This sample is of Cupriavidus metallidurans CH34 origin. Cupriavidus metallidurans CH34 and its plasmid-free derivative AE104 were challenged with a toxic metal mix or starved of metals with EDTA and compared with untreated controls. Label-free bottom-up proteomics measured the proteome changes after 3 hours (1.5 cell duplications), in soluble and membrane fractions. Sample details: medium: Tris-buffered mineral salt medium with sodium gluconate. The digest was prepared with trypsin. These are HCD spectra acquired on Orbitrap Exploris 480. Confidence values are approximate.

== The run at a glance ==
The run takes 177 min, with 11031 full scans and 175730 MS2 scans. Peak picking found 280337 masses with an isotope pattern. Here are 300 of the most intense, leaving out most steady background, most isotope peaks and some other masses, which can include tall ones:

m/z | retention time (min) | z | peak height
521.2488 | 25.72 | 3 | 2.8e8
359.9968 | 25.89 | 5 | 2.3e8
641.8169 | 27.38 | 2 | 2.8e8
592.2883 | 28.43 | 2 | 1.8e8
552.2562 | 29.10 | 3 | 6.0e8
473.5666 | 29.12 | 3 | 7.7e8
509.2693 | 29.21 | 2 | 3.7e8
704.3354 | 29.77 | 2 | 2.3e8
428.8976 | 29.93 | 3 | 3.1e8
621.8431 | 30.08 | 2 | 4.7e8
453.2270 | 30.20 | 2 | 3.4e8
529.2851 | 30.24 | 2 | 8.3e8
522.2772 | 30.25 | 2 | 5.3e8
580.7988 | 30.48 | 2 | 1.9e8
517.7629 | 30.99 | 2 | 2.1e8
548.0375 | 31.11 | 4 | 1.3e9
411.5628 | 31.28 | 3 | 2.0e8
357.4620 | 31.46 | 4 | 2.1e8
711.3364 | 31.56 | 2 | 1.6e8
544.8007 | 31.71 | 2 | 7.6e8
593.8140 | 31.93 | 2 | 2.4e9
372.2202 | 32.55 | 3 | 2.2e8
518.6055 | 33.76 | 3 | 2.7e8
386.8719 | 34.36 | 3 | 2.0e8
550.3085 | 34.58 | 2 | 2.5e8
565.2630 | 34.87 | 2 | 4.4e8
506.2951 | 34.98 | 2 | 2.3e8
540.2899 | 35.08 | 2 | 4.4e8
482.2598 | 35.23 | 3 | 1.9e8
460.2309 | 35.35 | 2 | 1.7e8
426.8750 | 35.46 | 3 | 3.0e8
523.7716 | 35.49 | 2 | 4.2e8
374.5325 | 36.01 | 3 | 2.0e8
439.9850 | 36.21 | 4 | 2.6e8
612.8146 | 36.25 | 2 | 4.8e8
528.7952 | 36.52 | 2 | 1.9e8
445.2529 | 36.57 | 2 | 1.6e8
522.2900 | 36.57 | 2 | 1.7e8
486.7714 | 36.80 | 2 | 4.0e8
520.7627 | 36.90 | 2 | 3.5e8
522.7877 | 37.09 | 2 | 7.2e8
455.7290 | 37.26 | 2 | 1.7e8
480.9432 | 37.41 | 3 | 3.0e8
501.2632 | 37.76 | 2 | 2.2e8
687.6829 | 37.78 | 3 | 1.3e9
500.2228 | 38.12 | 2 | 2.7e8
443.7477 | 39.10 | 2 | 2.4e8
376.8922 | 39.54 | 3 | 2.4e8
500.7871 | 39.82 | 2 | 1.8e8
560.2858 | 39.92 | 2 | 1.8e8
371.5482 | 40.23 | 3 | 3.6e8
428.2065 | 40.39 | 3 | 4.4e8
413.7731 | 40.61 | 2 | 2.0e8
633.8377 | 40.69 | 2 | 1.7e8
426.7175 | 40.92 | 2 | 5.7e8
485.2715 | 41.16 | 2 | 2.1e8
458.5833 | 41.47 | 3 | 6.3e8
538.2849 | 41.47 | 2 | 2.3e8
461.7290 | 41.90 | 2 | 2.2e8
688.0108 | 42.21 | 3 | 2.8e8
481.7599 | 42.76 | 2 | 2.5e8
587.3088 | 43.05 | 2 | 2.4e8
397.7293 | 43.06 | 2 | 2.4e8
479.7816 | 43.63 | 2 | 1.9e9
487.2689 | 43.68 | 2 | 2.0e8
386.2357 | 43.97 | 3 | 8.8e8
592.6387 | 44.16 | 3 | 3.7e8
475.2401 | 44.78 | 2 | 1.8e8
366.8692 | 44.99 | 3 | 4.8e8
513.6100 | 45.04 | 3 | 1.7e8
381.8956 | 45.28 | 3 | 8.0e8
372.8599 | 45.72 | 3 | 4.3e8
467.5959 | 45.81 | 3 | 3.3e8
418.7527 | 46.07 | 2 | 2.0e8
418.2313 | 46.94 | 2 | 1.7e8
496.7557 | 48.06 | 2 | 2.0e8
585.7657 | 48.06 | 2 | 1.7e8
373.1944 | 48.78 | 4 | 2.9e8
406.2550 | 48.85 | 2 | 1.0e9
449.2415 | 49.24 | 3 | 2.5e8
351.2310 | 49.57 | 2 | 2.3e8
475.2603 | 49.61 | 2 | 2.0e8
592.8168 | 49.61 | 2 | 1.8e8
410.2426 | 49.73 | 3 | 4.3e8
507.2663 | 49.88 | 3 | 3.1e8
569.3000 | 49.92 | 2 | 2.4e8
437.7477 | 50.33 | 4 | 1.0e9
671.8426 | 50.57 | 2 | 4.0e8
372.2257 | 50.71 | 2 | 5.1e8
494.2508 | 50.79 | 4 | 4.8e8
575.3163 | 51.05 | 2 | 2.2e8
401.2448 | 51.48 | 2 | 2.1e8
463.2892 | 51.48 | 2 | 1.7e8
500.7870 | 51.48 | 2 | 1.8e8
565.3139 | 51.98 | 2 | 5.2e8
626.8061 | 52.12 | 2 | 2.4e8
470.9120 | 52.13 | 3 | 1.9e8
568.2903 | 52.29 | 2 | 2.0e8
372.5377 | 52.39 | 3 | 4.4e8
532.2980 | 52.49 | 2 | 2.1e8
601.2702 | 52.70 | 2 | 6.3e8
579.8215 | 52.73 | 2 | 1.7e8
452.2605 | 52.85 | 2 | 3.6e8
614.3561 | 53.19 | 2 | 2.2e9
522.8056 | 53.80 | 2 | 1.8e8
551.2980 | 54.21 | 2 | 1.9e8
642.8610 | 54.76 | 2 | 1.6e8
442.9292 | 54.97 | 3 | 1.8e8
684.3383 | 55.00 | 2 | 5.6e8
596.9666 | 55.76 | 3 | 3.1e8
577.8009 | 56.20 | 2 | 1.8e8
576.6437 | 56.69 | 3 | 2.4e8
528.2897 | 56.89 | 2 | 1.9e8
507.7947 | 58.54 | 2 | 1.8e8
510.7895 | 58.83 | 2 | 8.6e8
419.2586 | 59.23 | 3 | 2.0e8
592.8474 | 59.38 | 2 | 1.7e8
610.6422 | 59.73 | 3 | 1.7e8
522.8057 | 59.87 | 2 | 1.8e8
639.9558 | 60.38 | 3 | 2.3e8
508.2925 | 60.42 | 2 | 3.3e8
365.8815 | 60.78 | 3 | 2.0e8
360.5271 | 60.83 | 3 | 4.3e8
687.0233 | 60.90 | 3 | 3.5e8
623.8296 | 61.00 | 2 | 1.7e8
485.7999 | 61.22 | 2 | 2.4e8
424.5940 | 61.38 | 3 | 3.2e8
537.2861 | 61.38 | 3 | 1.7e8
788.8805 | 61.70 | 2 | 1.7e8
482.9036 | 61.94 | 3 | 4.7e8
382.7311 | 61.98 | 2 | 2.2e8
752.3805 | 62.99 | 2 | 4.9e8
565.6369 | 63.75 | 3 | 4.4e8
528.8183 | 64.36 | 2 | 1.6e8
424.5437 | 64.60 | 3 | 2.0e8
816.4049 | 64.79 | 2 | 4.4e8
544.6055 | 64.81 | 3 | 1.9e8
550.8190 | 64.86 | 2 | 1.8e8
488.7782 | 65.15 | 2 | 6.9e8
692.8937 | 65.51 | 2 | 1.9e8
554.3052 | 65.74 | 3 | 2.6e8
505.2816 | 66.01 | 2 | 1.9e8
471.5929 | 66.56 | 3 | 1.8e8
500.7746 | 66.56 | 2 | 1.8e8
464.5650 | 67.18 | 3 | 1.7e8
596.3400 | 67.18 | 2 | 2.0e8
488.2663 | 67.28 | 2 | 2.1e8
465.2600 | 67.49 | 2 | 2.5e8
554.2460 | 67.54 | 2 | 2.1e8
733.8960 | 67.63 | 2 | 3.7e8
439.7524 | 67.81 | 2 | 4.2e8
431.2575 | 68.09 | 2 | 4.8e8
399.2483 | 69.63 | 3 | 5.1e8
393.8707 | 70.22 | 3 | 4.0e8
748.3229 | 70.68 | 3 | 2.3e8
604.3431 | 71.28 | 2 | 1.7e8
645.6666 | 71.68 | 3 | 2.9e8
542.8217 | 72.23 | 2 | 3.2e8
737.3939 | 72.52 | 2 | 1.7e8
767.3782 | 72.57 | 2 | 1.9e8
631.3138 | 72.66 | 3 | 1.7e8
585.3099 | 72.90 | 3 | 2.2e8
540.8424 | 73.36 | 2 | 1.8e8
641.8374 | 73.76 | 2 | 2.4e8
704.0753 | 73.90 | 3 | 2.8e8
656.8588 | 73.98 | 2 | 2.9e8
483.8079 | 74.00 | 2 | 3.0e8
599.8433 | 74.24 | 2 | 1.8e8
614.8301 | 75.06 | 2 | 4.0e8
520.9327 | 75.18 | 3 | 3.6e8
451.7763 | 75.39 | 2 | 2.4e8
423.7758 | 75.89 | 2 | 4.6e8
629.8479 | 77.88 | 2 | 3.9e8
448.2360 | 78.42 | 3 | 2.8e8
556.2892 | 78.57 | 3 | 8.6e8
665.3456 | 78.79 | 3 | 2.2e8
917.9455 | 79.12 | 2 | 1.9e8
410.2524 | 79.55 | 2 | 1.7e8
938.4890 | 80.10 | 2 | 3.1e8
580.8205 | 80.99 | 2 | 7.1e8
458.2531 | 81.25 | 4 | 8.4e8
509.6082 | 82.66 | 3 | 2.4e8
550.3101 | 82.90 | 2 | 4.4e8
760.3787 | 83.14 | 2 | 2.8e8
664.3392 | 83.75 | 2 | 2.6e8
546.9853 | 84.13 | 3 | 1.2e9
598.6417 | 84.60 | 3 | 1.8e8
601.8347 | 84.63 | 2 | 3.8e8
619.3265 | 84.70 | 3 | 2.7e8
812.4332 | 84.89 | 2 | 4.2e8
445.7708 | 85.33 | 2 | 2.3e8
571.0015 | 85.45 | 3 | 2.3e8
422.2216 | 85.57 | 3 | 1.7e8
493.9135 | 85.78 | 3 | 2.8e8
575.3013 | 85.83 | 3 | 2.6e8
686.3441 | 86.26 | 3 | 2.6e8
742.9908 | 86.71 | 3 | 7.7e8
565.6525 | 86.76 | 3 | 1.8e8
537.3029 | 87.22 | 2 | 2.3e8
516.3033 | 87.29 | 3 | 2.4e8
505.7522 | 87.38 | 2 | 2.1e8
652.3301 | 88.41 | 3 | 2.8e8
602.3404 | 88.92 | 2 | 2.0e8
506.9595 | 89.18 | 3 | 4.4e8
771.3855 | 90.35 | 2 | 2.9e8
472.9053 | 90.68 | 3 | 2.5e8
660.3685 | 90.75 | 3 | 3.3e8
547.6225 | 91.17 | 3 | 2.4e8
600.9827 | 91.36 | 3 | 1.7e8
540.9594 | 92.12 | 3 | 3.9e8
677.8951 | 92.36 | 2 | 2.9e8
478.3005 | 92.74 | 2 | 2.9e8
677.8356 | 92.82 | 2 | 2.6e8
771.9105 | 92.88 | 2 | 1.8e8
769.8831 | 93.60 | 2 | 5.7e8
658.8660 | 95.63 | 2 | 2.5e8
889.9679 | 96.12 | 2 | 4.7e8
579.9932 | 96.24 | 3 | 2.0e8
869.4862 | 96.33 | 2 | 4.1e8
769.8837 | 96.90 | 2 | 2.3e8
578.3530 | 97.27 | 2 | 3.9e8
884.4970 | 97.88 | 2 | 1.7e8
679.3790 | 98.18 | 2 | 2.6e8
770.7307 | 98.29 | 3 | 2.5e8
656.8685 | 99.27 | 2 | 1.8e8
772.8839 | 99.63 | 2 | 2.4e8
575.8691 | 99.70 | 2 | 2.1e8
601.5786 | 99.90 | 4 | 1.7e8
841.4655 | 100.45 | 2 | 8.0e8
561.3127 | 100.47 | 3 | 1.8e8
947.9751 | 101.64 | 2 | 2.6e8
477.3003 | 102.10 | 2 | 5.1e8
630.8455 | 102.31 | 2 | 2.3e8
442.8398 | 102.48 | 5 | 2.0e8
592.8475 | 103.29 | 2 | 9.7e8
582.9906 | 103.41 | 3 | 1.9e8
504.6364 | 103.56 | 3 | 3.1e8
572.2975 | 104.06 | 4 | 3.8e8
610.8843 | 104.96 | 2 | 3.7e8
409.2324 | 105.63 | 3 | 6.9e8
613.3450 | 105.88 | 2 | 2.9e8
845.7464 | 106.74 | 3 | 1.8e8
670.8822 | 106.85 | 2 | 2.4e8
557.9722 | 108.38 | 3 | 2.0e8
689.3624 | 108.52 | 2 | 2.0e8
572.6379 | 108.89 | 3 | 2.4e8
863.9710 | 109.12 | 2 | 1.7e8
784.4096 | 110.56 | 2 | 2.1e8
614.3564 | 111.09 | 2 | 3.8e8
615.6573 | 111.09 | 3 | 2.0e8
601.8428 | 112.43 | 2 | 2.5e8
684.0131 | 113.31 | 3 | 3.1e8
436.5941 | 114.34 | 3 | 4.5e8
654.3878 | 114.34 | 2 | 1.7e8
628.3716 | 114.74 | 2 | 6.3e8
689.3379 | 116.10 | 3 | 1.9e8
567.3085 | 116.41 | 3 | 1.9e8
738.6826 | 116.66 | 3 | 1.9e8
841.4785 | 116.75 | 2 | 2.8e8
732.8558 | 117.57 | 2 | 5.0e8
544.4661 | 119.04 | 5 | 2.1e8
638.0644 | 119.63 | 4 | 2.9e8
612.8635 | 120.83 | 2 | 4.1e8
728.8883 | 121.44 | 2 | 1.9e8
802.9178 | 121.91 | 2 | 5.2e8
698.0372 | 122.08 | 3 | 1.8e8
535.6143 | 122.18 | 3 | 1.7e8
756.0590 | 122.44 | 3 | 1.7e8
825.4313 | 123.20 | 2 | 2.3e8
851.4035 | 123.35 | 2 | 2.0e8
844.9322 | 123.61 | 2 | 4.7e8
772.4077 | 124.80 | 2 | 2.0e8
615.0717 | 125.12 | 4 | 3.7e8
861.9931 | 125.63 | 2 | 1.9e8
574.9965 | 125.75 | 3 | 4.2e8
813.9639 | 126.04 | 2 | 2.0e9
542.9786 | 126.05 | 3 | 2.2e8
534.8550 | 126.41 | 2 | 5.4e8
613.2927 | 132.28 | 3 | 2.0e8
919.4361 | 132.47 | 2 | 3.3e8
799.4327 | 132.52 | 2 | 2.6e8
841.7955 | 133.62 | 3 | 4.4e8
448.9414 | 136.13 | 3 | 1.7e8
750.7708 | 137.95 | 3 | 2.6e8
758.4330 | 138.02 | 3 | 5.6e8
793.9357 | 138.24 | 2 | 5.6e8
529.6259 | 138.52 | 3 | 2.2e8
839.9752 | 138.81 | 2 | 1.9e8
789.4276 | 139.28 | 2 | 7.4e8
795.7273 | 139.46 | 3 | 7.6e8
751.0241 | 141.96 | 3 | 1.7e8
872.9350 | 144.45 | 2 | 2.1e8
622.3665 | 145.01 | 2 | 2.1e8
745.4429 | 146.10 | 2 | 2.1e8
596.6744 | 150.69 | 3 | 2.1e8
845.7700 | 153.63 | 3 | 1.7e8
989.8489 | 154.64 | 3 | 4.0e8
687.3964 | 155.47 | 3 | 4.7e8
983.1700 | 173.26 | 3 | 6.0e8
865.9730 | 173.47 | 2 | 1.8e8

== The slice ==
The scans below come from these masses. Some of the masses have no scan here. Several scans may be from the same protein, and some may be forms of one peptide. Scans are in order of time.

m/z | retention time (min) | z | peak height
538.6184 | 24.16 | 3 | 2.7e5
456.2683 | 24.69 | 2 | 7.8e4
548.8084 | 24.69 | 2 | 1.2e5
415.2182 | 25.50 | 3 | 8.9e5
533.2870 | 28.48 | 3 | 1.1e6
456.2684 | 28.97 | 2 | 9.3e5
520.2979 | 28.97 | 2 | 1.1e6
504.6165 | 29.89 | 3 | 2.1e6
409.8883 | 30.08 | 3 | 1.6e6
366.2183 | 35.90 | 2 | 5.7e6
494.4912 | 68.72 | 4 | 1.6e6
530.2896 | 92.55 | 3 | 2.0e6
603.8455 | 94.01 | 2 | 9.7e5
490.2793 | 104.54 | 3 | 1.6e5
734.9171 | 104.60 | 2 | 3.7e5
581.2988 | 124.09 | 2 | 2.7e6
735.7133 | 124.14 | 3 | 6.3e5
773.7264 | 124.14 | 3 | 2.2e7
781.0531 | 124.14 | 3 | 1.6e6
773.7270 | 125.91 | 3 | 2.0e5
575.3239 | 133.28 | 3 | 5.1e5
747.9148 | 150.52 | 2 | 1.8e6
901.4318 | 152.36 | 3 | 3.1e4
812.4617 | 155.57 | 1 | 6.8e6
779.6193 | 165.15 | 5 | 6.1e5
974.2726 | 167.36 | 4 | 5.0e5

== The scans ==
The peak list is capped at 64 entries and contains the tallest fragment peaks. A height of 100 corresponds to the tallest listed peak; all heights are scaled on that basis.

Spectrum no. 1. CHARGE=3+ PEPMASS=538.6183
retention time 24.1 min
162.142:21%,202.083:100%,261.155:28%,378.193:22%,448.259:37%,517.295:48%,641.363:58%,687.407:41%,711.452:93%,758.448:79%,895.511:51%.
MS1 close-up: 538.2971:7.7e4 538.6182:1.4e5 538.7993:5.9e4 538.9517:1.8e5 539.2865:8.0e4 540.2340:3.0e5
Annotation: 758.45: y8+, 641.36: y13++, 895.51: y9+, 687.41: y7+, 448.26: y9++, 261.16: y3+
Proposed peptide: M[Oxidation]GQTSVVHAAVK[Carbamidomethyl]AGGK - 0.35
Protein: Sulfur oxidation protein (SoxY) (soxY, Q1LHT1), if the peptide is right

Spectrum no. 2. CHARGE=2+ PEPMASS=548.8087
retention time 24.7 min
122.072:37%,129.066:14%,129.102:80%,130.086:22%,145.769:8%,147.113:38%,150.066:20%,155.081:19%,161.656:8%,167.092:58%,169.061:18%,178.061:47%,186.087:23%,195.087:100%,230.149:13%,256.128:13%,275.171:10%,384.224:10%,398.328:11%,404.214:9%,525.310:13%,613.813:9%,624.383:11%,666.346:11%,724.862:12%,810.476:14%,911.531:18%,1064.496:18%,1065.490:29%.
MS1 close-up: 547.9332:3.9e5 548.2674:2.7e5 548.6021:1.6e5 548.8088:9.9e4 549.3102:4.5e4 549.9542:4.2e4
Annotation: 129.10: y1-H2O+, 147.11: y1+, 186.09: b2+, 130.09: y1-NH3+, 911.53: y9+, 169.06: b2-NH3+, 810.48: y8+, 525.31: y5+, 624.38: y6+
Proposed peptide: GQTSVVHAAVK - 0.99
Protein: Sulfur oxidation protein (SoxY) (soxY, Q1LHT1)

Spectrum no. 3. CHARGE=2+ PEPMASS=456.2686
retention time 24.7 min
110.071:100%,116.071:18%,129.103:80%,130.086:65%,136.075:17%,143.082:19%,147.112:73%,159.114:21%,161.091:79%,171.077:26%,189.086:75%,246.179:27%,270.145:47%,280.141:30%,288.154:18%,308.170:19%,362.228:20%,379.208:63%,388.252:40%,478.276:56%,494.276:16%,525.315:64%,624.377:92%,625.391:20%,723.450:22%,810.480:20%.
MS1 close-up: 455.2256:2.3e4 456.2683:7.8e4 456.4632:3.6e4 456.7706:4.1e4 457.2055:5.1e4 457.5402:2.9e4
Against scan 2, this peptide measures about 185.08 Da lighter. The two peak together, so the shorter may have broken off the longer in the ion source. Recurring here: scan 2's y1+, y5+, y6+ and y8+.
Annotation: 110.07: immonium H, 624.38: y6+, 129.10: y1-H2O+, 161.09: a2+, 189.09: b2+, 147.11: y1+, 130.09: y1-NH3+, 525.32: y5+, 379.21: internal-VHAA, 270.15: b3-H2O+, 388.25: y4+, 280.14: internal-HAA, 246.18: y2+, 171.08: b2-H2O+, 723.45: y7+, 810.48: y8+, 362.23: y7++, 143.08: internal-AA, 308.17: internal-VHA, 288.15: b3+
Proposed peptide: TSVVHAAVK - 0.99
Protein: Sulfur oxidation protein (SoxY) (soxY, Q1LHT1)

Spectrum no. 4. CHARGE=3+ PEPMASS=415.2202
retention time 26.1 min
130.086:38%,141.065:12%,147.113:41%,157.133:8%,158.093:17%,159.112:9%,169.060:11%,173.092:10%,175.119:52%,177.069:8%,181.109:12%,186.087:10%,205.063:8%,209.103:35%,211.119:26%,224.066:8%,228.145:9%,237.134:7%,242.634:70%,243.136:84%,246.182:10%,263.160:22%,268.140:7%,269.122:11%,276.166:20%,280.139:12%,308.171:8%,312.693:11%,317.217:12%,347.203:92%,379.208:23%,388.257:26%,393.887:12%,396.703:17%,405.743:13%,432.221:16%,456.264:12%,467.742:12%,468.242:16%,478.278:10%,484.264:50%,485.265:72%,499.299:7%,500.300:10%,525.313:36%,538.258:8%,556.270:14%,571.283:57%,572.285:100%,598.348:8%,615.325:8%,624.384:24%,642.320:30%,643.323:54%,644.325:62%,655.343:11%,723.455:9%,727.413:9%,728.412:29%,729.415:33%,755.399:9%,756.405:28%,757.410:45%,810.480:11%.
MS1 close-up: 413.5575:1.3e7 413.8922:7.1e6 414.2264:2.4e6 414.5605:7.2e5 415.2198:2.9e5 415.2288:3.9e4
Relative to scan 2, the neutral mass is about 147.04 Da heavier. The peaks in common include scan 2's y1+, y5+, y6+ and y8+.
Annotation: 147.11: y1+, 130.09: y1-NH3+, 525.31: y5+, 388.26: y4+, 624.38: y6+, 263.16: y5++, 556.27: b6-CH4SO+, 405.74: y8++, 317.22: y3+, 393.89: p-CH4SO+++, 456.26: y9++, 141.07: b2-CH4SO+, 655.34: b7-CH4SO+, 269.12: b3-CH4SO+, 810.48: y8+, 312.69: y6++, 246.18: y2+, 723.46: y7+, 159.11: y3++, 177.07: a2+, 205.06: b2+
Proposed peptide: M[Oxidation]GQTSVVHAAVK - 0.99
Protein: Sulfur oxidation protein (SoxY) (soxY, Q1LHT1)

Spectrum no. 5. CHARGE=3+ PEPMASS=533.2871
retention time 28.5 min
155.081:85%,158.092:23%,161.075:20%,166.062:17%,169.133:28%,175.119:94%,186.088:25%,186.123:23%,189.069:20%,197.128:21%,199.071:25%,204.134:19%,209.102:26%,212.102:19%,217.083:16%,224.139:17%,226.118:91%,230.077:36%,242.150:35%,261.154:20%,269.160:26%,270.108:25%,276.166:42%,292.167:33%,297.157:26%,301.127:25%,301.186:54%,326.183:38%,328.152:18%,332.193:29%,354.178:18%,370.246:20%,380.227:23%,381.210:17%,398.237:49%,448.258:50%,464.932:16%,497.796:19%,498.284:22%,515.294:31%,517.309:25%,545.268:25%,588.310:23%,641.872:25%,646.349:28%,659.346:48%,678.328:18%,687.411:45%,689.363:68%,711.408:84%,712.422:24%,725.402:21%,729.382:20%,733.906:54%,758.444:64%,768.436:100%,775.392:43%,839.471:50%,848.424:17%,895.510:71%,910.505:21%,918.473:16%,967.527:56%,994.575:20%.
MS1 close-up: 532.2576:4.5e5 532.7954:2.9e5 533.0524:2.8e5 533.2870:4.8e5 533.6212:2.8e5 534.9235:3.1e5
Annotation: 895.51: y9+, 758.44: y8+, 733.91: y15++, 448.26: y9++, 687.41: y7+, 242.15: internal-AAV, 332.19: y4+, 517.31: y5+, 186.09: internal-AGG, 186.12: y2-H2O+, 725.40: y15-NH3++, 261.15: y3+, 994.58: y10+, 189.07: b2+, 161.08: a2+, 204.13: y2+, 497.80: y10++
Proposed peptide: MGQTSVVHAAVK[Carbamidomethyl]AGGK - 0.90
Protein: Sulfur oxidation protein (SoxY) (soxY, Q1LHT1)

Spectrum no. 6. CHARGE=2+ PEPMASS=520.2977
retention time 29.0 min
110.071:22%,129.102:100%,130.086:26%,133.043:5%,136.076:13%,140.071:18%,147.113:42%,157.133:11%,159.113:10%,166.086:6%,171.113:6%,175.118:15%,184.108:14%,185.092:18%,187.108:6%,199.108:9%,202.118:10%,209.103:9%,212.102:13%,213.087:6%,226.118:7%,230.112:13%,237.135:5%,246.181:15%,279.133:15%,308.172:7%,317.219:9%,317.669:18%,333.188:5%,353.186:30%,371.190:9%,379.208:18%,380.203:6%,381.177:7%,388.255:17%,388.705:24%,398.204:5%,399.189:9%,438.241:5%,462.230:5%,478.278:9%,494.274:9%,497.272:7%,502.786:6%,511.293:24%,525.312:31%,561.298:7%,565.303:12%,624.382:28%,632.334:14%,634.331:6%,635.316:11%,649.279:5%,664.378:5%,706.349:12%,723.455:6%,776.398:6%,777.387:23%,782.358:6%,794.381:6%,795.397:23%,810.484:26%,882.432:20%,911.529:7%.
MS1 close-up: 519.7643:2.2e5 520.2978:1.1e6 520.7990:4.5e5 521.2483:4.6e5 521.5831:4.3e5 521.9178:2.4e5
Relative to scan 2, this peptide measures about 57.02 Da lighter. Recurring here: that scan's y1+, y5+, y6+, y8+ and y9+.
Annotation: 129.10: y1-H2O+, 147.11: y1+, 525.31: y5+, 353.19: b7-H2O++, 624.38: y6+, 810.48: y8+, 130.09: y1-NH3+, 388.71: b8-H2O++, 511.29: p-H2O++, 777.39: b8-NH3+, 110.07: immonium H, 317.67: b6-H2O++, 379.21: internal-VHAA, 388.26: y4+, 246.18: y2+, 212.10: b2-H2O+, 230.11: b2+, 706.35: b7-NH3+, 635.32: b6-NH3+, 159.11: internal-SV-CO, 202.12: a2+, 317.22: y3+, 209.10: internal-HA, 399.19: b4-NH3+, 497.27: b5-H2O+, 308.17: internal-VHA, 911.53: y9+, 213.09: b2-NH3+, 187.11: internal-SV, 634.33: b6-H2O+, 723.46: y7+, 776.40: b8-H2O+, 171.11: internal-AV, 237.14: internal-VH, 438.24: b9-H2O++, 398.20: b4-H2O+
Proposed peptide: QTSVVHAAVK - 0.99
Protein: Sulfur oxidation protein (SoxY) (soxY, Q1LHT1)

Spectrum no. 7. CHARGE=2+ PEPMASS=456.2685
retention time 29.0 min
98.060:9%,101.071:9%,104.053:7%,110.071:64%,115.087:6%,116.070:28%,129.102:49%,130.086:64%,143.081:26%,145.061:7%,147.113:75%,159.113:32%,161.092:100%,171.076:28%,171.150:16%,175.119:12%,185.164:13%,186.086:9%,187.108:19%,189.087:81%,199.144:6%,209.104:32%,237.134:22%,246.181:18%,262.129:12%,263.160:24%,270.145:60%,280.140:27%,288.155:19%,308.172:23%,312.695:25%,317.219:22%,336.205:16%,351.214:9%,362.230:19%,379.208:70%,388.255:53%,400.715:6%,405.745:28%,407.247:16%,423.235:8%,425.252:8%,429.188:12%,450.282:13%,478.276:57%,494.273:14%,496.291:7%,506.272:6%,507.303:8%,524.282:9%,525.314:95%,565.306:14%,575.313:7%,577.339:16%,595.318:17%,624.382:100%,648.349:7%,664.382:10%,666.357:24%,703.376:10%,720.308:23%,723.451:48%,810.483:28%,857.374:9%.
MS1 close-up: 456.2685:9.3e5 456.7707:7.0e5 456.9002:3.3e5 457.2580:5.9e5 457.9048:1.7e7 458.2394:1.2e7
The same precursor as scan 3, but 4 min later. The peaks in common include scan 3's y1+, y2+, y4+, y5+, y6+, y7+, y7++ and y8+.
Annotation: 624.38: y6+, 161.09: a2+, 525.31: y5+, 189.09: b2+, 147.11: y1+, 379.21: internal-VHAA, 130.09: y1-NH3+, 110.07: immonium H, 270.15: b3-H2O+, 388.26: y4+, 129.10: y1-H2O+, 723.45: y7+, 209.10: internal-HA, 159.11: internal-SV-CO, 171.08: b2-H2O+, 810.48: y8+, 405.75: y8++, 280.14: internal-HAA, 143.08: internal-AA, 312.70: y6++, 263.16: y5++, 666.36: b7+, 308.17: internal-VHA, 317.22: y3+, 237.13: internal-VH, 187.11: internal-SV, 362.23: y7++, 288.16: b3+, 246.18: y2+, 595.32: b6+, 336.21: internal-VVH, 171.15: internal-VV-CO, 524.28: b5+, 423.24: internal-SVVH, 648.35: b7-H2O+, 506.27: b5-H2O+, 199.14: internal-VV, 115.09: internal-AA-CO
Proposed peptide: TSVVHAAVK - 0.99
Protein: Sulfur oxidation protein (SoxY) (soxY, Q1LHT1)

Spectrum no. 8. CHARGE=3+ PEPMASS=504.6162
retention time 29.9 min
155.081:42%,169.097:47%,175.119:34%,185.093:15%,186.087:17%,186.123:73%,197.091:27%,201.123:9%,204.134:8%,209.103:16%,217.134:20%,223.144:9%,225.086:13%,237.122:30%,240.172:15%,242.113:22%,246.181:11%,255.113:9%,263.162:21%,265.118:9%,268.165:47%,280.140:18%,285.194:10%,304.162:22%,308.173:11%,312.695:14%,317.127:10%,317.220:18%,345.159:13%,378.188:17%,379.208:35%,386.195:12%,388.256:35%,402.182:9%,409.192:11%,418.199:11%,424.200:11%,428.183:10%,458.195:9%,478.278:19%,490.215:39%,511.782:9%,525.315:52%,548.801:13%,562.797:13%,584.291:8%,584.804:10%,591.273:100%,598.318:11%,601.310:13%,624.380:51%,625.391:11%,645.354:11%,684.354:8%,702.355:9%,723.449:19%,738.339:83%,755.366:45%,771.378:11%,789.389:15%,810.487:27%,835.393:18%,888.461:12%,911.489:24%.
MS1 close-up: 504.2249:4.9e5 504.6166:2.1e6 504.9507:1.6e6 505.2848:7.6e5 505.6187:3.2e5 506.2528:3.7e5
Compared with scan 2, this peptide measures about 415.22 Da heavier. Recurring here: that scan's y5+, y6+ and y8+. Moved by the same mass: that scan's b2+ to 601.31 (b5+ here).
Annotation: 525.32: y5+, 624.38: y6+, 268.17: b2-NH3+, 379.21: internal-VHAA, 388.26: y4+, 810.49: y8+, 263.16: y5++, 723.45: y7+, 280.14: internal-HAA, 317.22: y3+, 789.39: b7+, 312.70: y6++, 548.80: y11++, 601.31: b5+, 562.80: b10++, 386.20: b7-H2O++, 888.46: b8+, 598.32: b11++, 771.38: b7-H2O+, 246.18: y2+, 308.17: internal-VHA, 285.19: b2+, 317.13: internal-MGQ, 511.78: y10-NH3++, 702.36: b6+, 584.29: b5-NH3+, 684.35: b6-H2O+
Proposed peptide: VK[Carbamidomethyl]MGQTSVVHAAVK - 0.70
Protein: Sulfur oxidation protein (SoxY) (soxY, Q1LHT1), if the peptide is right

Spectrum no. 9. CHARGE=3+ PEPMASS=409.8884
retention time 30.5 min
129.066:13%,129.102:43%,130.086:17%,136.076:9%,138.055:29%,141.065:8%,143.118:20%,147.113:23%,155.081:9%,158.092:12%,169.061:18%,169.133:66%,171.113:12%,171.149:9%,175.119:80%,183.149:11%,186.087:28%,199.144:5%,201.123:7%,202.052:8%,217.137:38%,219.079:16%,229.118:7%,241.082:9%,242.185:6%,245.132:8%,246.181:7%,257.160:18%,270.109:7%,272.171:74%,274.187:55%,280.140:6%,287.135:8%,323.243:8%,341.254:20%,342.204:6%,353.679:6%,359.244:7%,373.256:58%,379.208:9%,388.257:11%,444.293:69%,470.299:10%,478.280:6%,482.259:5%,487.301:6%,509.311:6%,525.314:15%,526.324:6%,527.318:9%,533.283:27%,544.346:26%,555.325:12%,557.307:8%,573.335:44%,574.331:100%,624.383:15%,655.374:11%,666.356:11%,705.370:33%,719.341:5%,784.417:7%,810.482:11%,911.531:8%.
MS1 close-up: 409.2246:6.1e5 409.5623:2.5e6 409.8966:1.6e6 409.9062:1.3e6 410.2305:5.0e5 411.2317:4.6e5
Relative to scan 4, this peptide measures about 16.00 Da lighter. Shared peaks include that scan's y1+, y2+, y4+, y5+, y6+ and y8+.
Annotation: 129.10: y1-H2O+, 147.11: y1+, 130.09: y1-NH3+, 525.31: y5+, 624.38: y6+, 388.26: y4+, 810.48: y8+, 911.53: y9+, 246.18: y2+
Proposed peptide: MGQTSVVHAAVK - 0.90
Protein: Sulfur oxidation protein (SoxY) (soxY, Q1LHT1)

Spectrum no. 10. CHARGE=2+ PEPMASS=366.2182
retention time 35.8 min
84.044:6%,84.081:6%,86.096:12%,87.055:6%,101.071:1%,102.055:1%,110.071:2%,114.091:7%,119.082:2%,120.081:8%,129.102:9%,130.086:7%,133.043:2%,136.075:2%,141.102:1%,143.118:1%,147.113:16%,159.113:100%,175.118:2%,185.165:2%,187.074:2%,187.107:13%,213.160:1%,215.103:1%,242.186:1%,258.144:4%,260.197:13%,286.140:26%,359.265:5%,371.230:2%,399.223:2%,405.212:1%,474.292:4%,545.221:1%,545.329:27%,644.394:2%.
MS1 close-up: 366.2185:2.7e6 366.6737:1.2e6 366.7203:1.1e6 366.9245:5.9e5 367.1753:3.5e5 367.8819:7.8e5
Annotation: 159.11: a2+, 545.33: y5+, 286.14: internal-VAD, 147.11: y1+, 260.20: y2+, 187.11: b2+, 86.10: immonium L/I, 129.10: y1-H2O+, 130.09: y1-NH3+, 84.08: immonium K-NH3, 359.27: y3+, 258.14: b3+, 474.29: y4+, 185.17: internal-VI-CO, 399.22: internal-ADVI, 644.39: y6+, 215.10: internal-DV, 242.19: y2-H2O+, 213.16: internal-VI
Proposed peptide: SVADVIK - 0.99
Protein: Sulfur oxidation protein (SoxY) (soxY, Q1LHT1)

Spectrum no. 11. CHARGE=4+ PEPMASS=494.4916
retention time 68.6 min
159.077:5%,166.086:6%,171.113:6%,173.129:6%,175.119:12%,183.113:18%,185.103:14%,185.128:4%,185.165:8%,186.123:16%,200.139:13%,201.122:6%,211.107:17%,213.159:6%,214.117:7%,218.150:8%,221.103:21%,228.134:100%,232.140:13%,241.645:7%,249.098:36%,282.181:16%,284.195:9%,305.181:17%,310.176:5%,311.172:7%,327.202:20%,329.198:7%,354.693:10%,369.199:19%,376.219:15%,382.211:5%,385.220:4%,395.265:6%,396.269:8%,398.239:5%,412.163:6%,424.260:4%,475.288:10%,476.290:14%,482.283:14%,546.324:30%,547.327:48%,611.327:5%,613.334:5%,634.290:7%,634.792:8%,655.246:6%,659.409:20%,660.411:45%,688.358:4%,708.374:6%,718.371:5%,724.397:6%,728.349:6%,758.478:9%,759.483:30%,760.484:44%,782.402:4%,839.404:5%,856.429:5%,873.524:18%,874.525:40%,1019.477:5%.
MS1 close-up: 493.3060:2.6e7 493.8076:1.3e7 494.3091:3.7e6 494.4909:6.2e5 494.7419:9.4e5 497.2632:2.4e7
Annotation: 249.10: b2+, 221.10: a2+, 369.20: y3+, 185.10: y3++, 482.28: y4+, 232.14: y2+, 175.12: y1+, 354.69: y6++, 634.79: b10++ isotope, 634.29: b10++, 241.65: y4++, 708.37: y6+, 655.25: b5+, 412.16: b3+, 718.37: y12++, 611.33: y5+, 782.40: y13++, 385.22: internal-LRD
Proposed peptide: [Gln->pyro-Glu]-QHYQDLLRDDPELHGR - 0.99
Protein: Hydroxyacid oxidoreductase (Fe-S centre) (ykgE, Q1LP34)
Likely co-fragmented peptide: INVLAVASAK, 2+, precursor 493.31. Ions: 218.15: y2+, 228.13: b2+, 305.18: y3+, 327.20: b3+, 376.22: y4+, 475.29: y5+, 546.32: y6+, 659.41: y7+, 758.48: y8+

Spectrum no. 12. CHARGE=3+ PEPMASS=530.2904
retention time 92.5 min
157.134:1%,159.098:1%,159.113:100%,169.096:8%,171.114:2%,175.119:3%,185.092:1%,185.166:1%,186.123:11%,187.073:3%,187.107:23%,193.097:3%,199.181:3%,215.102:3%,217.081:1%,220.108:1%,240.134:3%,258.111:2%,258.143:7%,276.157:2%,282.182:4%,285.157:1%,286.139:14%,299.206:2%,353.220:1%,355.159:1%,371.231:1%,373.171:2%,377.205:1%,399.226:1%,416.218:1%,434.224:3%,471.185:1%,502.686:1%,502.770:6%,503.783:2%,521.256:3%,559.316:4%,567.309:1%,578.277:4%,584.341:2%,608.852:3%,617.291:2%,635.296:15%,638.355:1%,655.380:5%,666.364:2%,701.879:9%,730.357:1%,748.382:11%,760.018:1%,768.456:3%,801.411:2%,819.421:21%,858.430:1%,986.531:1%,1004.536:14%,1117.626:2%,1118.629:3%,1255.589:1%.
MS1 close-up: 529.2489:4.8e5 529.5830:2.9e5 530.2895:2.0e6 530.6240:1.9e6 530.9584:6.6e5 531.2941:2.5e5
Relative to scan 10, the neutral mass is about 857.43 Da heavier. Shared peaks include scan 10's b2+ and b3+. Shifted by that mass: scan 10's y1+ to 1004.54 (y10+ here), y2+ to 1117.63 (y11+ here).
Annotation: 159.11: a2+, 187.11: b2+, 819.42: y9+, 635.30: y7+, 286.14: internal-VAD, 1004.54: y10+, 748.38: y8+, 701.88: y14++, 169.10: b2-H2O+, 258.14: b3+, 502.77: y10++, 559.32: y11++, 578.28: y6+, 240.13: b3-H2O+, 434.22: y4+, 608.85: y12++, 187.07: internal-AD, 215.10: internal-DV, 521.26: y5+, 276.16: y2+, 801.41: y9-H2O+, 666.36: y13++, 299.21: internal-IK[Carbamidomethyl], 171.11: internal-VA, 617.29: y7-H2O+, 1117.63: y11+, 373.17: b4+, 399.23: internal-ADVI, 377.21: y3+, 986.53: y10-H2O+, 355.16: b4-H2O+, 567.31: b6-H2O+, 416.22: y4-H2O+
Proposed peptide: SVADVIK[Carbamidomethyl]ALGGSGTEK - 0.90
Protein: Sulfur oxidation protein (SoxY) (soxY, Q1LHT1)

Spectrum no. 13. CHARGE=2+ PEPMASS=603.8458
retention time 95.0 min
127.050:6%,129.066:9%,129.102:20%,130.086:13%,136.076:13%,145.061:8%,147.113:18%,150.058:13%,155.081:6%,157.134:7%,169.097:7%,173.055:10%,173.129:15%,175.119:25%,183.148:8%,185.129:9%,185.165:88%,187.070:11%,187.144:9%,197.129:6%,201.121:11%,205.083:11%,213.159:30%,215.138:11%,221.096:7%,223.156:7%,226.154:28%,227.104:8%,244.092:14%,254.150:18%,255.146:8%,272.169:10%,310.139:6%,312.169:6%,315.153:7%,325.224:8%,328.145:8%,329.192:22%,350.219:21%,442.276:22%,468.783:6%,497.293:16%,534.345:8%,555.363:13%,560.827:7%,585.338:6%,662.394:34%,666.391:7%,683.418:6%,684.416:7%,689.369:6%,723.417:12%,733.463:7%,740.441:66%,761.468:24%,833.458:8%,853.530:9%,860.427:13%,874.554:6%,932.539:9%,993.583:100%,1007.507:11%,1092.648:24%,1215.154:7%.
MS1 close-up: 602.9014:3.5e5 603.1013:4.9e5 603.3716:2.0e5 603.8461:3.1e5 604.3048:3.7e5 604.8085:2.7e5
Annotation: 185.17: a2+, 662.39: b6+, 213.16: b2+, 761.47: b7+, 350.22: b3+, 244.09: y3-H2O+, 187.07: y2-H2O+, 205.08: y2+, 534.35: b5+, 874.55: b8+
Proposed peptide: VLHIAQVLAGDA - 0.99
Protein: Hydroxyacid oxidoreductase (Fe-S centre) (ykgE, Q1LP34)

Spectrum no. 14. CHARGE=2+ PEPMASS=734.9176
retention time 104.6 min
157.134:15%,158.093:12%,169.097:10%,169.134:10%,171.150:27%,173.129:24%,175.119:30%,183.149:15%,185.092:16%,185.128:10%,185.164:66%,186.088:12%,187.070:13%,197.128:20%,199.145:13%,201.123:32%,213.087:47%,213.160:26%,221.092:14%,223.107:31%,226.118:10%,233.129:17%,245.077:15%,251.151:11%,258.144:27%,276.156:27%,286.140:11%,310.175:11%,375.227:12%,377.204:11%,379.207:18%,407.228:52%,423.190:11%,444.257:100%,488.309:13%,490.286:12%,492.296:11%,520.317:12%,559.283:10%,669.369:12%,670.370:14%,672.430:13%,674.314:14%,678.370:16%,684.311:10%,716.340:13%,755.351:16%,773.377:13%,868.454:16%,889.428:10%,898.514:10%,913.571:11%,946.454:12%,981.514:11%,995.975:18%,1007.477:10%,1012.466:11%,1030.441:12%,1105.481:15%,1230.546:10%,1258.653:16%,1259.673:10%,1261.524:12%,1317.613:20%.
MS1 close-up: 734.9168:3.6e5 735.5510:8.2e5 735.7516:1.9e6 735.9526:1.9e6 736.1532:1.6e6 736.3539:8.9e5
Annotation: 276.16: y2+, 258.14: y2-H2O+, 868.45: b8+, 678.37: y12++, 183.15: a2+, 488.31: y4+, 672.43: y6+, 669.37: y12-H2O++, 375.23: y3+, 913.57: y8+, 981.51: b9+, 684.31: b6+
Proposed peptide: IPDTEQIAILVEK - 0.99
Protein: Sulfur oxidation protein (SoxY) (soxY, Q1LHT1)

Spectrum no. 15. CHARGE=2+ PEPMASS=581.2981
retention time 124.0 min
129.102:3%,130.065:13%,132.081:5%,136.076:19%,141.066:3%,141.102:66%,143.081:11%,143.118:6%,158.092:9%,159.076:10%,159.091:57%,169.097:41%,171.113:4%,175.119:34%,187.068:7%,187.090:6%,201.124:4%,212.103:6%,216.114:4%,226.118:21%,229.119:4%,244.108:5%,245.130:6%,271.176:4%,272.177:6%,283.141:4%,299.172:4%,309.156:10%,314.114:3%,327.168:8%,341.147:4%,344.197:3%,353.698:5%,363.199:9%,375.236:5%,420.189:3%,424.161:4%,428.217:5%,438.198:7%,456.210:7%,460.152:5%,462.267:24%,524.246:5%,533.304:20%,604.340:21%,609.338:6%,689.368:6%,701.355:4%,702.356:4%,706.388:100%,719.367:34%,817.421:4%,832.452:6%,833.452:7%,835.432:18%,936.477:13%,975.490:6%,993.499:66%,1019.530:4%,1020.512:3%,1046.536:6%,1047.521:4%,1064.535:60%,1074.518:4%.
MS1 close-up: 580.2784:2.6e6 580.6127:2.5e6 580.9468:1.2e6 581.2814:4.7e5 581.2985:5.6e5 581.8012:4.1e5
Annotation: 706.39: y6+, 993.50: y9+, 141.10: a2+, 1064.54: y10+, 169.10: b2+, 175.12: y1+, 462.27: y4+, 226.12: b3+, 835.43: y7+, 936.48: y8+, 159.08: internal-GT, 309.16: b4-H2O+, 363.20: y3+, 158.09: y1-NH3+, 327.17: b4+, 438.20: b5-H2O+, 456.21: b5+, 245.13: internal-PF, 975.49: y9-H2O+, 689.37: y6-NH3+, 609.34: y5+, 428.22: a5+, 353.70: y6++, 817.42: y7-H2O+, 299.17: a4+, 141.07: internal-GT-H2O, 344.20: internal-PFV
Proposed peptide: PAGTEPFVSTR - 0.99
Protein: Sulfur oxidation protein (SoxY) (soxY, Q1LHT1)

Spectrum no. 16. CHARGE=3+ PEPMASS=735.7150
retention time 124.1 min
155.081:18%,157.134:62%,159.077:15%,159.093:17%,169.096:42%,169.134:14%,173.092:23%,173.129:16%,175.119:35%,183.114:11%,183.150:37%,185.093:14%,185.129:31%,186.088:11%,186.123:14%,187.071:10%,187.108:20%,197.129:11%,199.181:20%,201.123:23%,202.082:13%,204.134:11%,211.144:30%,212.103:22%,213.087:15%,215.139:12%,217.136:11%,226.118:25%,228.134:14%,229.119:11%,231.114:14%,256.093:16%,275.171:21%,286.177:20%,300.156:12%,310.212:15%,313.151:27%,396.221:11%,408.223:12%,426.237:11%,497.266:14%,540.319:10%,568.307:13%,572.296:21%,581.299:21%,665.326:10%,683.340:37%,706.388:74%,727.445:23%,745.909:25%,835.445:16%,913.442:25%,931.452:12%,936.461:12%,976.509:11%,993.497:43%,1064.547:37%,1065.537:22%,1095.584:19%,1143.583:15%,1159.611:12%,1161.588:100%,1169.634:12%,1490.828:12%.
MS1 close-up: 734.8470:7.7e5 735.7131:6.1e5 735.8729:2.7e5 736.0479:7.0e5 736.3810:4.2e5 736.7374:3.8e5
Against scan 15, the neutral mass is about 1043.54 Da heavier. Shared peaks include scan 15's y1+, y6+, y7+, y9+ and y10+.
Annotation: 1161.59: y11+, 706.39: y6+, 157.13: internal-LA-CO, 993.50: y9+, 169.10: internal-PA, 683.34: b7+, 1064.55: y10+, 183.15: internal-IP-CO, 175.12: y1+, 185.13: internal-LA, 211.14: internal-IP, 313.15: b3+, 913.44: b9-H2O+, 226.12: internal-PAG, 212.10: b2+, 581.30: y11++, 572.30: y11-H2O++, 187.11: internal-VS, 286.18: internal-TLA, 835.45: y7+, 159.08: internal-GT, 1143.58: y11-H2O+, 497.27: b5+, 568.31: b6+, 215.14: internal-TL, 408.22: b4-H2O+, 931.45: b9+, 197.13: internal-TL-H2O, 426.24: b4+, 187.07: internal-AD, 665.33: b7-H2O+
Proposed peptide: PNTLAADFTIPAGTEPFVSTR - 0.90
Protein: Sulfur oxidation protein (SoxY) (soxY, Q1LHT1)

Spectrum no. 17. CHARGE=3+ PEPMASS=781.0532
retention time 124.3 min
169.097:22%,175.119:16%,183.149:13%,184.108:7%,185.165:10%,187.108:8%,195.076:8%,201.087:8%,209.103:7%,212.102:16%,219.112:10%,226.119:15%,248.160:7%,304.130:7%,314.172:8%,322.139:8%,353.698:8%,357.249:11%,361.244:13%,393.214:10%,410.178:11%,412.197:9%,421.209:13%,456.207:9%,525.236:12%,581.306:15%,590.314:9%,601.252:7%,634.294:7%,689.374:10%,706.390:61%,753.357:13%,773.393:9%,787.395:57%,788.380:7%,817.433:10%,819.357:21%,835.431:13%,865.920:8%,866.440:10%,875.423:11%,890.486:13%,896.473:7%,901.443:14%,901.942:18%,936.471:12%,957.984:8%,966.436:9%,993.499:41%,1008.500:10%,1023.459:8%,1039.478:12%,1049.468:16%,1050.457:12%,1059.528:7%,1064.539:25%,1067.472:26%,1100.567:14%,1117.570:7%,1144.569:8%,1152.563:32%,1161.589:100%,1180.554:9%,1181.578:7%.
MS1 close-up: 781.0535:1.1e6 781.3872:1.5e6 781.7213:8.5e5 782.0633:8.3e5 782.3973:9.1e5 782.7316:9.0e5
Relative to scan 16, the neutral mass is about 136.01 Da heavier. The two peak together, so the shorter may have broken off the longer in the ion source. Recurring here: scan 16's y1+, y6+, y7+, y9+, y10+, y11+ and y11++. Shifted by that mass: that scan's b7+ to 819.36 (b8+ here), b9+ to 1067.47 (b10+ here).
Annotation: 1161.59: y11+, 706.39: y6+, 993.50: y9+, 1152.56: a11+, 1067.47: b10+, 1064.54: y10+, 169.10: internal-PA, 819.36: b8+, 901.94: y17++ isotope, 175.12: y1+, 1049.47: b10-H2O+, 212.10: b2+, 581.31: y11++, 226.12: internal-PAG, 901.44: y17++, 835.43: y7+, 1050.46: b10-NH3+, 936.47: y8+, 1039.48: a10+, 1008.50: y19++, 689.37: y6-NH3+, 817.43: y7-H2O+, 1180.55: b11+, 456.21: internal-PAGTE, 966.44: b9+, 195.08: b2-NH3+, 957.98: y18++, 353.70: y6++, 1144.57: y11-NH3+, 187.11: internal-VS, 865.92: y16++, 184.11: a2+
Proposed peptide: NPNTLAADFTIPAGTEPFVSTR, carrying a sodium ion in place of a proton (+21.982 Da) at an undetermined site - 0.90
Protein: Sulfur oxidation protein (SoxY) (soxY, Q1LHT1)

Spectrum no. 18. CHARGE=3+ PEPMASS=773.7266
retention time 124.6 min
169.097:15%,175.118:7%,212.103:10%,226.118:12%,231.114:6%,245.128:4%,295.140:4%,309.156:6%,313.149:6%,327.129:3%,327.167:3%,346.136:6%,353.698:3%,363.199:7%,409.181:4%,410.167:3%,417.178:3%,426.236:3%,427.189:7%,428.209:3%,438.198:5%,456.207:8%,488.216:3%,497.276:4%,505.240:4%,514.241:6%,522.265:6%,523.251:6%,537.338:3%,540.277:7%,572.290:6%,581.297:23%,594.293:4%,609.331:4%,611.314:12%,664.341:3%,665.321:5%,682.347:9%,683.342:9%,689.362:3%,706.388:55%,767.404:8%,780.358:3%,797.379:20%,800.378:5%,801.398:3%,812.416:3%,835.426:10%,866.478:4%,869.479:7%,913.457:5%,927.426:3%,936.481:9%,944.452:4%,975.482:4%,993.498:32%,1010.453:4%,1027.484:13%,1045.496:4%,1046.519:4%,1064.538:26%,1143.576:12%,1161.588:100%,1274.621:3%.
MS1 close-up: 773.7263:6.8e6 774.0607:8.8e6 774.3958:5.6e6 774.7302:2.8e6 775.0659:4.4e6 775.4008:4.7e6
Compared with scan 17, the neutral mass is about 21.98 Da lighter. Recurring here: that scan's y6+, y6++, y7+, y8+, y9+, y10+, y11+ and y11++. Shifted by that mass: that scan's b8+ to 797.38, b9+ to 944.45, b10+ to 1045.50.
Annotation: 1161.59: y11+, 706.39: y6+, 993.50: y9+, 1064.54: y10+, 581.30: y11++, 797.38: b8+, 169.10: internal-PA, 1027.48: b10-H2O+, 611.31: b6+, 226.12: internal-PAG, 1143.58: y11-H2O+, 835.43: y7+, 212.10: b2+, 936.48: y8+, 682.35: b7+, 456.21: internal-PAGTE, 540.28: b5+, 175.12: y1+, 427.19: b4+, 363.20: y3+, 523.25: b5-NH3+, 313.15: internal-PNT, 572.29: y11-H2O++, 522.27: b5-H2O+, 665.32: b7-NH3+, 944.45: b9+, 245.13: internal-PF, 295.14: internal-PNT-H2O, 1045.50: b10+, 1046.52: y10-H2O+, 594.29: b6-NH3+, 975.48: y9-H2O+, 409.18: b4-H2O+, 609.33: y5+, 689.36: y6-NH3+, 410.17: b4-NH3+, 327.17: internal-PAGT, 664.34: b7-H2O+, 353.70: y6++, 927.43: b9-NH3+, 780.36: b8-NH3+, 426.24: internal-PNTL
Proposed peptide: NPNTLAADFTIPAGTEPFVSTR - 0.98
Protein: Sulfur oxidation protein (SoxY) (soxY, Q1LHT1)

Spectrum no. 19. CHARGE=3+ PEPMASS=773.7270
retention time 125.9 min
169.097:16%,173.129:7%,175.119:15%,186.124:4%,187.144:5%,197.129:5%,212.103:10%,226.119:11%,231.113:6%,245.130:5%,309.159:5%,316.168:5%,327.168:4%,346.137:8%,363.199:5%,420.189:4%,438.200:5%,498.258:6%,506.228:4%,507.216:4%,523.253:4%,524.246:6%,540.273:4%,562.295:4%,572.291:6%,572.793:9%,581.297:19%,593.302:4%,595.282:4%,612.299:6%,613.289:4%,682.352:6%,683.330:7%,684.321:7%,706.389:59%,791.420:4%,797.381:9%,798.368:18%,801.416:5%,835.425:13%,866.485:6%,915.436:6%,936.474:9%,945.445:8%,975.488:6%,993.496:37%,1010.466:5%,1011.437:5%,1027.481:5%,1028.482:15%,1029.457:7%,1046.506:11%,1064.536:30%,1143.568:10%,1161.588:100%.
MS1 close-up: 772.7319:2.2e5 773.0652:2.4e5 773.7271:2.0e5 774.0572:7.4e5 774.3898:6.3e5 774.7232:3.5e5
Same precursor as scan 18. Shared peaks include scan 18's y3+, y6+, y7+, y8+, y9+, y10+, y11+ and y11++.
Annotation: 1161.59: y11+, 706.39: y6+, 993.50: y9+, 1064.54: y10+, 581.30: y11++, 169.10: internal-PA, 175.12: y1+, 835.43: y7+, 226.12: internal-PAG, 1143.57: y11-H2O+, 212.10: b2+, 797.38: b8+, 936.47: y8+, 682.35: b7+, 572.29: y11-H2O++, 975.49: y9-H2O+, 363.20: y3+, 245.13: internal-PF, 1027.48: b10-H2O+, 327.17: internal-PAGT, 523.25: b5-NH3+, 593.30: b6-H2O+, 540.27: b5+
Proposed peptide: NPNTLAADFTIPAGTEPFVSTR - 0.99
Protein: Sulfur oxidation protein (SoxY) (soxY, Q1LHT1)

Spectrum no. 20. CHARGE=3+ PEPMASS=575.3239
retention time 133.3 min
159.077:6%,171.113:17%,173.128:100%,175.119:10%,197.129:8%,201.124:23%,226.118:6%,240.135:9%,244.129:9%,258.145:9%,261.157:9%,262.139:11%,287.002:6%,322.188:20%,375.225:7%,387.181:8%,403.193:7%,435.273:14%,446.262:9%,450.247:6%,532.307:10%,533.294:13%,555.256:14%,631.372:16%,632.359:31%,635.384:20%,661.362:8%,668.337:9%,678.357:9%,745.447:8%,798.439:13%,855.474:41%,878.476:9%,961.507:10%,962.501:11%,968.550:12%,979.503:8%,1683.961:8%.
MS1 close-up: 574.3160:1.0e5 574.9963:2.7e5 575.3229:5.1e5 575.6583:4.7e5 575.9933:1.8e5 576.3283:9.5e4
Annotation: nothing assigned
Proposed peptide: unassigned

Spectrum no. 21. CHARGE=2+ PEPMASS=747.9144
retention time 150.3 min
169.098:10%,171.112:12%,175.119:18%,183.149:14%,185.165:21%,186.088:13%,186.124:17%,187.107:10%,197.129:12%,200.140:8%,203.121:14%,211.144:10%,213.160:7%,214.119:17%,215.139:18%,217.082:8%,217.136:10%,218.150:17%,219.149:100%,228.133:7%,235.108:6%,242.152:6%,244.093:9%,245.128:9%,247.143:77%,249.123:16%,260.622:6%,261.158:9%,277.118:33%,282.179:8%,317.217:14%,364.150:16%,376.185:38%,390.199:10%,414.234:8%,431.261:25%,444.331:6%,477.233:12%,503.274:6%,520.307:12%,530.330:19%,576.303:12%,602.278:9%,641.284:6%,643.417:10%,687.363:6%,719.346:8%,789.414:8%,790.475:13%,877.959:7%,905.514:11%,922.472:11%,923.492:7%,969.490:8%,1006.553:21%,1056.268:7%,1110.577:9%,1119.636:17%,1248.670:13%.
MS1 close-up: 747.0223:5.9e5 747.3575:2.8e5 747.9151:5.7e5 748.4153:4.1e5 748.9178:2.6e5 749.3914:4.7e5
Annotation: 219.15: a2+, 247.14: b2+, 376.19: b3+, 277.12: internal-FE, 431.26: y4+, 185.17: internal-LV-CO, 1006.55: y9+, 530.33: y5+, 215.14: internal-LT, 1119.64: y10+, 214.12: internal-VN, 218.15: y2+, 186.12: internal-VN-CO, 364.15: internal-TDF, 249.12: internal-FE-CO, 317.22: y3+, 1248.67: y11+, 790.48: y7+, 477.23: internal-LTDF, 171.11: internal-VA, 197.13: internal-LT-H2O, 905.51: y8+, 643.42: y6+, 390.20: internal-FEL, 261.16: internal-FL, 217.08: internal-TD, 200.14: y2-H2O+, 414.23: y4-NH3+, 213.16: internal-LV
Proposed peptide: VFELTDFLVNVAK - 0.99
Protein: Hydroxyacid oxidoreductase (Fe-S centre) (ykgE, Q1LP34)

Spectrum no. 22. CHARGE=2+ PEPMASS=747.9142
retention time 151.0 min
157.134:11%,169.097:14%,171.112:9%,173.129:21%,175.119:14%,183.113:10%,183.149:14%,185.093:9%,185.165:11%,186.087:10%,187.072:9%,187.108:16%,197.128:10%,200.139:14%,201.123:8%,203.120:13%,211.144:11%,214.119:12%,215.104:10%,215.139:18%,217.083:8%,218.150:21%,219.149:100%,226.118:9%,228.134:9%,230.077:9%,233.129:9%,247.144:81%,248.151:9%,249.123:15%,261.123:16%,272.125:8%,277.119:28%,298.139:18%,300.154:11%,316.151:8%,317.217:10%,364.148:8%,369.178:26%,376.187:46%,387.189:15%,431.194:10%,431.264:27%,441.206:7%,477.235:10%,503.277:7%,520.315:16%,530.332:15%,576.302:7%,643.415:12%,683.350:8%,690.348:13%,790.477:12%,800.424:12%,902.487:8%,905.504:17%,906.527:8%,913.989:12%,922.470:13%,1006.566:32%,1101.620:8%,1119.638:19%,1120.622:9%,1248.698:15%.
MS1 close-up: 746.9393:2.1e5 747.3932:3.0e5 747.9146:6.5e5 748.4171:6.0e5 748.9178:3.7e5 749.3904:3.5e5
The same precursor as scan 21. Shared peaks include that scan's y3+, y4+, y5+, y6+, y7+, y8+, y9+ and y10+.
Annotation: 219.15: a2+, 247.14: b2+, 376.19: b3+, 1006.57: y9+, 277.12: internal-FE, 431.26: y4+, 218.15: y2+, 1119.64: y10+, 215.14: internal-LT, 905.50: y8+, 1248.70: y11+, 249.12: internal-FE-CO, 530.33: y5+, 200.14: y2-H2O+, 214.12: internal-VN, 790.48: y7+, 643.42: y6+, 197.13: internal-LT-H2O, 477.24: internal-LTDF, 317.22: y3+, 171.11: internal-VA, 364.15: internal-TDF, 217.08: internal-TD, 201.12: y2-NH3+, 1101.62: y10-H2O+
Proposed peptide: VFELTDFLVNVAK - 0.99
Protein: Hydroxyacid oxidoreductase (Fe-S centre) (ykgE, Q1LP34)

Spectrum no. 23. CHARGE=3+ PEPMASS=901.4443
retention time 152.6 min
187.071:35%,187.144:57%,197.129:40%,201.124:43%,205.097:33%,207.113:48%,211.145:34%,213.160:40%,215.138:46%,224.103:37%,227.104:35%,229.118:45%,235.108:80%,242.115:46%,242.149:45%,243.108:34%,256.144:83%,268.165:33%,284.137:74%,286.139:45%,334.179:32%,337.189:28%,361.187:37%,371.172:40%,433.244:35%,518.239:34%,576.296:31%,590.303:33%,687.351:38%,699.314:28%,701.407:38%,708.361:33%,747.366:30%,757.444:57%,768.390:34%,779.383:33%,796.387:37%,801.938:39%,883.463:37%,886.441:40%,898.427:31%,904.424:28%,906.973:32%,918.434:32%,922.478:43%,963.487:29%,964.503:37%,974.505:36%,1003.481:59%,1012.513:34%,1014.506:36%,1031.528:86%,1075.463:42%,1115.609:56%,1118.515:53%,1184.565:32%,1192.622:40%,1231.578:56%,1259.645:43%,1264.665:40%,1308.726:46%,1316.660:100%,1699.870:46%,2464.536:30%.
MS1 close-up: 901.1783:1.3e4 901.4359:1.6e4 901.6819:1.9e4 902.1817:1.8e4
Annotation: 1316.66: y12+, 1031.53: y9+, 1259.65: y11+, 1075.46: b11+, 701.41: y6+, 361.19: y3+, 1014.51: y9-NH3+, 974.51: y8+
Proposed peptide: C[Carbamidomethyl]ANIQSSGADAVVLGDLGC[Carbamidomethyl]ILNIEGR - 0.90
Protein: Hydroxyacid oxidoreductase (Fe-S centre) (ykgE, Q1LP34)

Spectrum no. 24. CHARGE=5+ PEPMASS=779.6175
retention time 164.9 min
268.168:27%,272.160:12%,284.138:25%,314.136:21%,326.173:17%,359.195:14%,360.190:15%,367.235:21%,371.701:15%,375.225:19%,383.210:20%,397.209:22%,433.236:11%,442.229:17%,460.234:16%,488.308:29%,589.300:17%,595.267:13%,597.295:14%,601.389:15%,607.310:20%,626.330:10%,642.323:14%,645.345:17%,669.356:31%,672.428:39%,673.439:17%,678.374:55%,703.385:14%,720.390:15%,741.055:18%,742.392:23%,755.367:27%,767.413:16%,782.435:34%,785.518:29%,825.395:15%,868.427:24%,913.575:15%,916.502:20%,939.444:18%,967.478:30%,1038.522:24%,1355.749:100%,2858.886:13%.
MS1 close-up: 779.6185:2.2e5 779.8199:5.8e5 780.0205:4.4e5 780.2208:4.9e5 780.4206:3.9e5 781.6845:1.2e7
Relative to scan 14, this peptide measures about 2425.23 Da heavier. The peaks in common include that scan's y3+, y4+, y6+, y8+ and y12++.
Annotation: 1355.75: y12+, 678.37: y12++, 672.43: y6+, 488.31: y4+, 785.52: y7+, 268.17: internal-PVA, 397.21: internal-IAPD, 367.24: internal-AVVP, 314.14: internal-PDT, 607.31: b6+, 375.23: y3+, 589.30: b6-H2O+, 442.23: b5-H2O+, 326.17: internal-PDI, 460.23: b5+, 601.39: y5+, 720.39: b7+, 913.58: y8+, 359.20: b4+, 272.16: internal-SAI
Proposed peptide: SSAITFIAPDIAEN[Deamidated]GAVVPVAVTSNIPDTEQIAILVEK - 0.75 / SSAITFIAPDIAENGAVVPVAVTSN[Deamidated]IPDTEQIAILVEK - 0.15
Protein: Sulfur oxidation protein (SoxY) (soxY, Q1LHT1)

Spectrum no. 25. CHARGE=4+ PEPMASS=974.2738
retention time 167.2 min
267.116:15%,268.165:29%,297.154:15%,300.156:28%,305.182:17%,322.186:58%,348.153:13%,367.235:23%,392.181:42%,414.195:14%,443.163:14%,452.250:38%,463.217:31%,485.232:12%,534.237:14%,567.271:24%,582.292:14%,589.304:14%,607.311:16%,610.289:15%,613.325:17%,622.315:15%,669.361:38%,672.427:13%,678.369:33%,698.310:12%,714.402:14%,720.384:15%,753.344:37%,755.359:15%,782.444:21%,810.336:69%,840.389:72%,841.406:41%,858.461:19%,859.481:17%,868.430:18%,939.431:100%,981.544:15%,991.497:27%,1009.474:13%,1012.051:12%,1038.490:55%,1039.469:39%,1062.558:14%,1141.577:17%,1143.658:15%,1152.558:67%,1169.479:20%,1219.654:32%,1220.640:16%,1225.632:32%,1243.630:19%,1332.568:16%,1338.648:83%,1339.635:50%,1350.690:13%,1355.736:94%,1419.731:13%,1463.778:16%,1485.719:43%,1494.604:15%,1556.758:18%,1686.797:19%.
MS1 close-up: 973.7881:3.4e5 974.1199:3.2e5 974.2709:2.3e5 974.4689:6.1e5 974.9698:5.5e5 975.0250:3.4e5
Annotation: 1355.74: y12+, 669.36: y12-H2O++, 678.37: y12++, 607.31: b6+, 720.38: b7+, 1143.66: y10+, 589.30: b6-H2O+, 672.43: y6+, 1012.05: y19-NH3++
Proposed peptide: SSAITFIAPDIAEN[Deamidated]GAVVPVAVTSNIPDTEQIAILVEK - 0.45 / SSAITFIAPDIAENGAVVPVAVTSNIPDTEQIAILVEK picked at isotope +1 - 0.10
Protein: Sulfur oxidation protein (SoxY) (soxY, Q1LHT1), if the peptide is right

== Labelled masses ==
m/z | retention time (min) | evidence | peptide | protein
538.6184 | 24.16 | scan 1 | M[Oxidation]GQTSVVHAAVK[Carbamidomethyl]AGGK (only a guess) | soxY, if the peptide is right
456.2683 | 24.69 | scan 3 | TSVVHAAVK | soxY
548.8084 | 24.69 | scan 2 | GQTSVVHAAVK | soxY
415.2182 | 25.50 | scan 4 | M[Oxidation]GQTSVVHAAVK | soxY
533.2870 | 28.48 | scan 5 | MGQTSVVHAAVK[Carbamidomethyl]AGGK | soxY
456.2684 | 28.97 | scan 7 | TSVVHAAVK | soxY
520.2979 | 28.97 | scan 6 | QTSVVHAAVK | soxY
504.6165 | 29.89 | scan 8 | VK[Carbamidomethyl]MGQTSVVHAAVK (uncertain) | soxY, if the peptide is right
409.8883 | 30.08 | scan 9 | MGQTSVVHAAVK | soxY
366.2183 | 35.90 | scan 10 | SVADVIK | soxY
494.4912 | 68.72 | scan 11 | [Gln->pyro-Glu]-QHYQDLLRDDPELHGR | ykgE
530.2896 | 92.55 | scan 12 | SVADVIK[Carbamidomethyl]ALGGSGTEK | soxY
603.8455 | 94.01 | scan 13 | VLHIAQVLAGDA | ykgE
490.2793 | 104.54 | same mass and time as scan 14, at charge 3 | IPDTEQIAILVEK | soxY
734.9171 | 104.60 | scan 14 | IPDTEQIAILVEK | soxY
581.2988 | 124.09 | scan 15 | PAGTEPFVSTR | soxY
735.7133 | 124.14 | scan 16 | PNTLAADFTIPAGTEPFVSTR | soxY
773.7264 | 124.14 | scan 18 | NPNTLAADFTIPAGTEPFVSTR | soxY
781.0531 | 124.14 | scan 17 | NPNTLAADFTIPAGTEPFVSTR plus a sodium ion in place of a proton (+21.982 Da), site not determined | soxY
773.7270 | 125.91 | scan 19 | NPNTLAADFTIPAGTEPFVSTR | soxY
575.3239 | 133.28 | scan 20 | unknown | -
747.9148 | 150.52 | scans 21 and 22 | VFELTDFLVNVAK | ykgE
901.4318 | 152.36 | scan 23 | C[Carbamidomethyl]ANIQSSGADAVVLGDLGC[Carbamidomethyl]ILNIEGR | ykgE
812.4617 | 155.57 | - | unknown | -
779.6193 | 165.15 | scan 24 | SSAITFIAPDIAEN[Deamidated]GAVVPVAVTSNIPDTEQIAILVEK (uncertain) | soxY
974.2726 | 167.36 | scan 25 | SSAITFIAPDIAEN[Deamidated]GAVVPVAVTSNIPDTEQIAILVEK (only a guess) | soxY, if the peptide is right

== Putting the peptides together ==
- Scans 2, 3, 4, 5, 6, 7, 9, 10, 12, 14, 15, 16, 17, 18, 19 and 24: 12 peptides of Sulfur oxidation protein (SoxY) (soxY, Q1LHT1). These scans cover residues 41-116 and 119-134 of its 151 residues. Scans 1, 8 and 25 may belong here too.
- Scans 11, 13, 21, 22 and 23: 4 peptides of Hydroxyacid oxidoreductase (Fe-S centre) (ykgE, Q1LP34). These scans cover residues 85-100, 108-120, 194-219 and 230-241 of its 241 residues.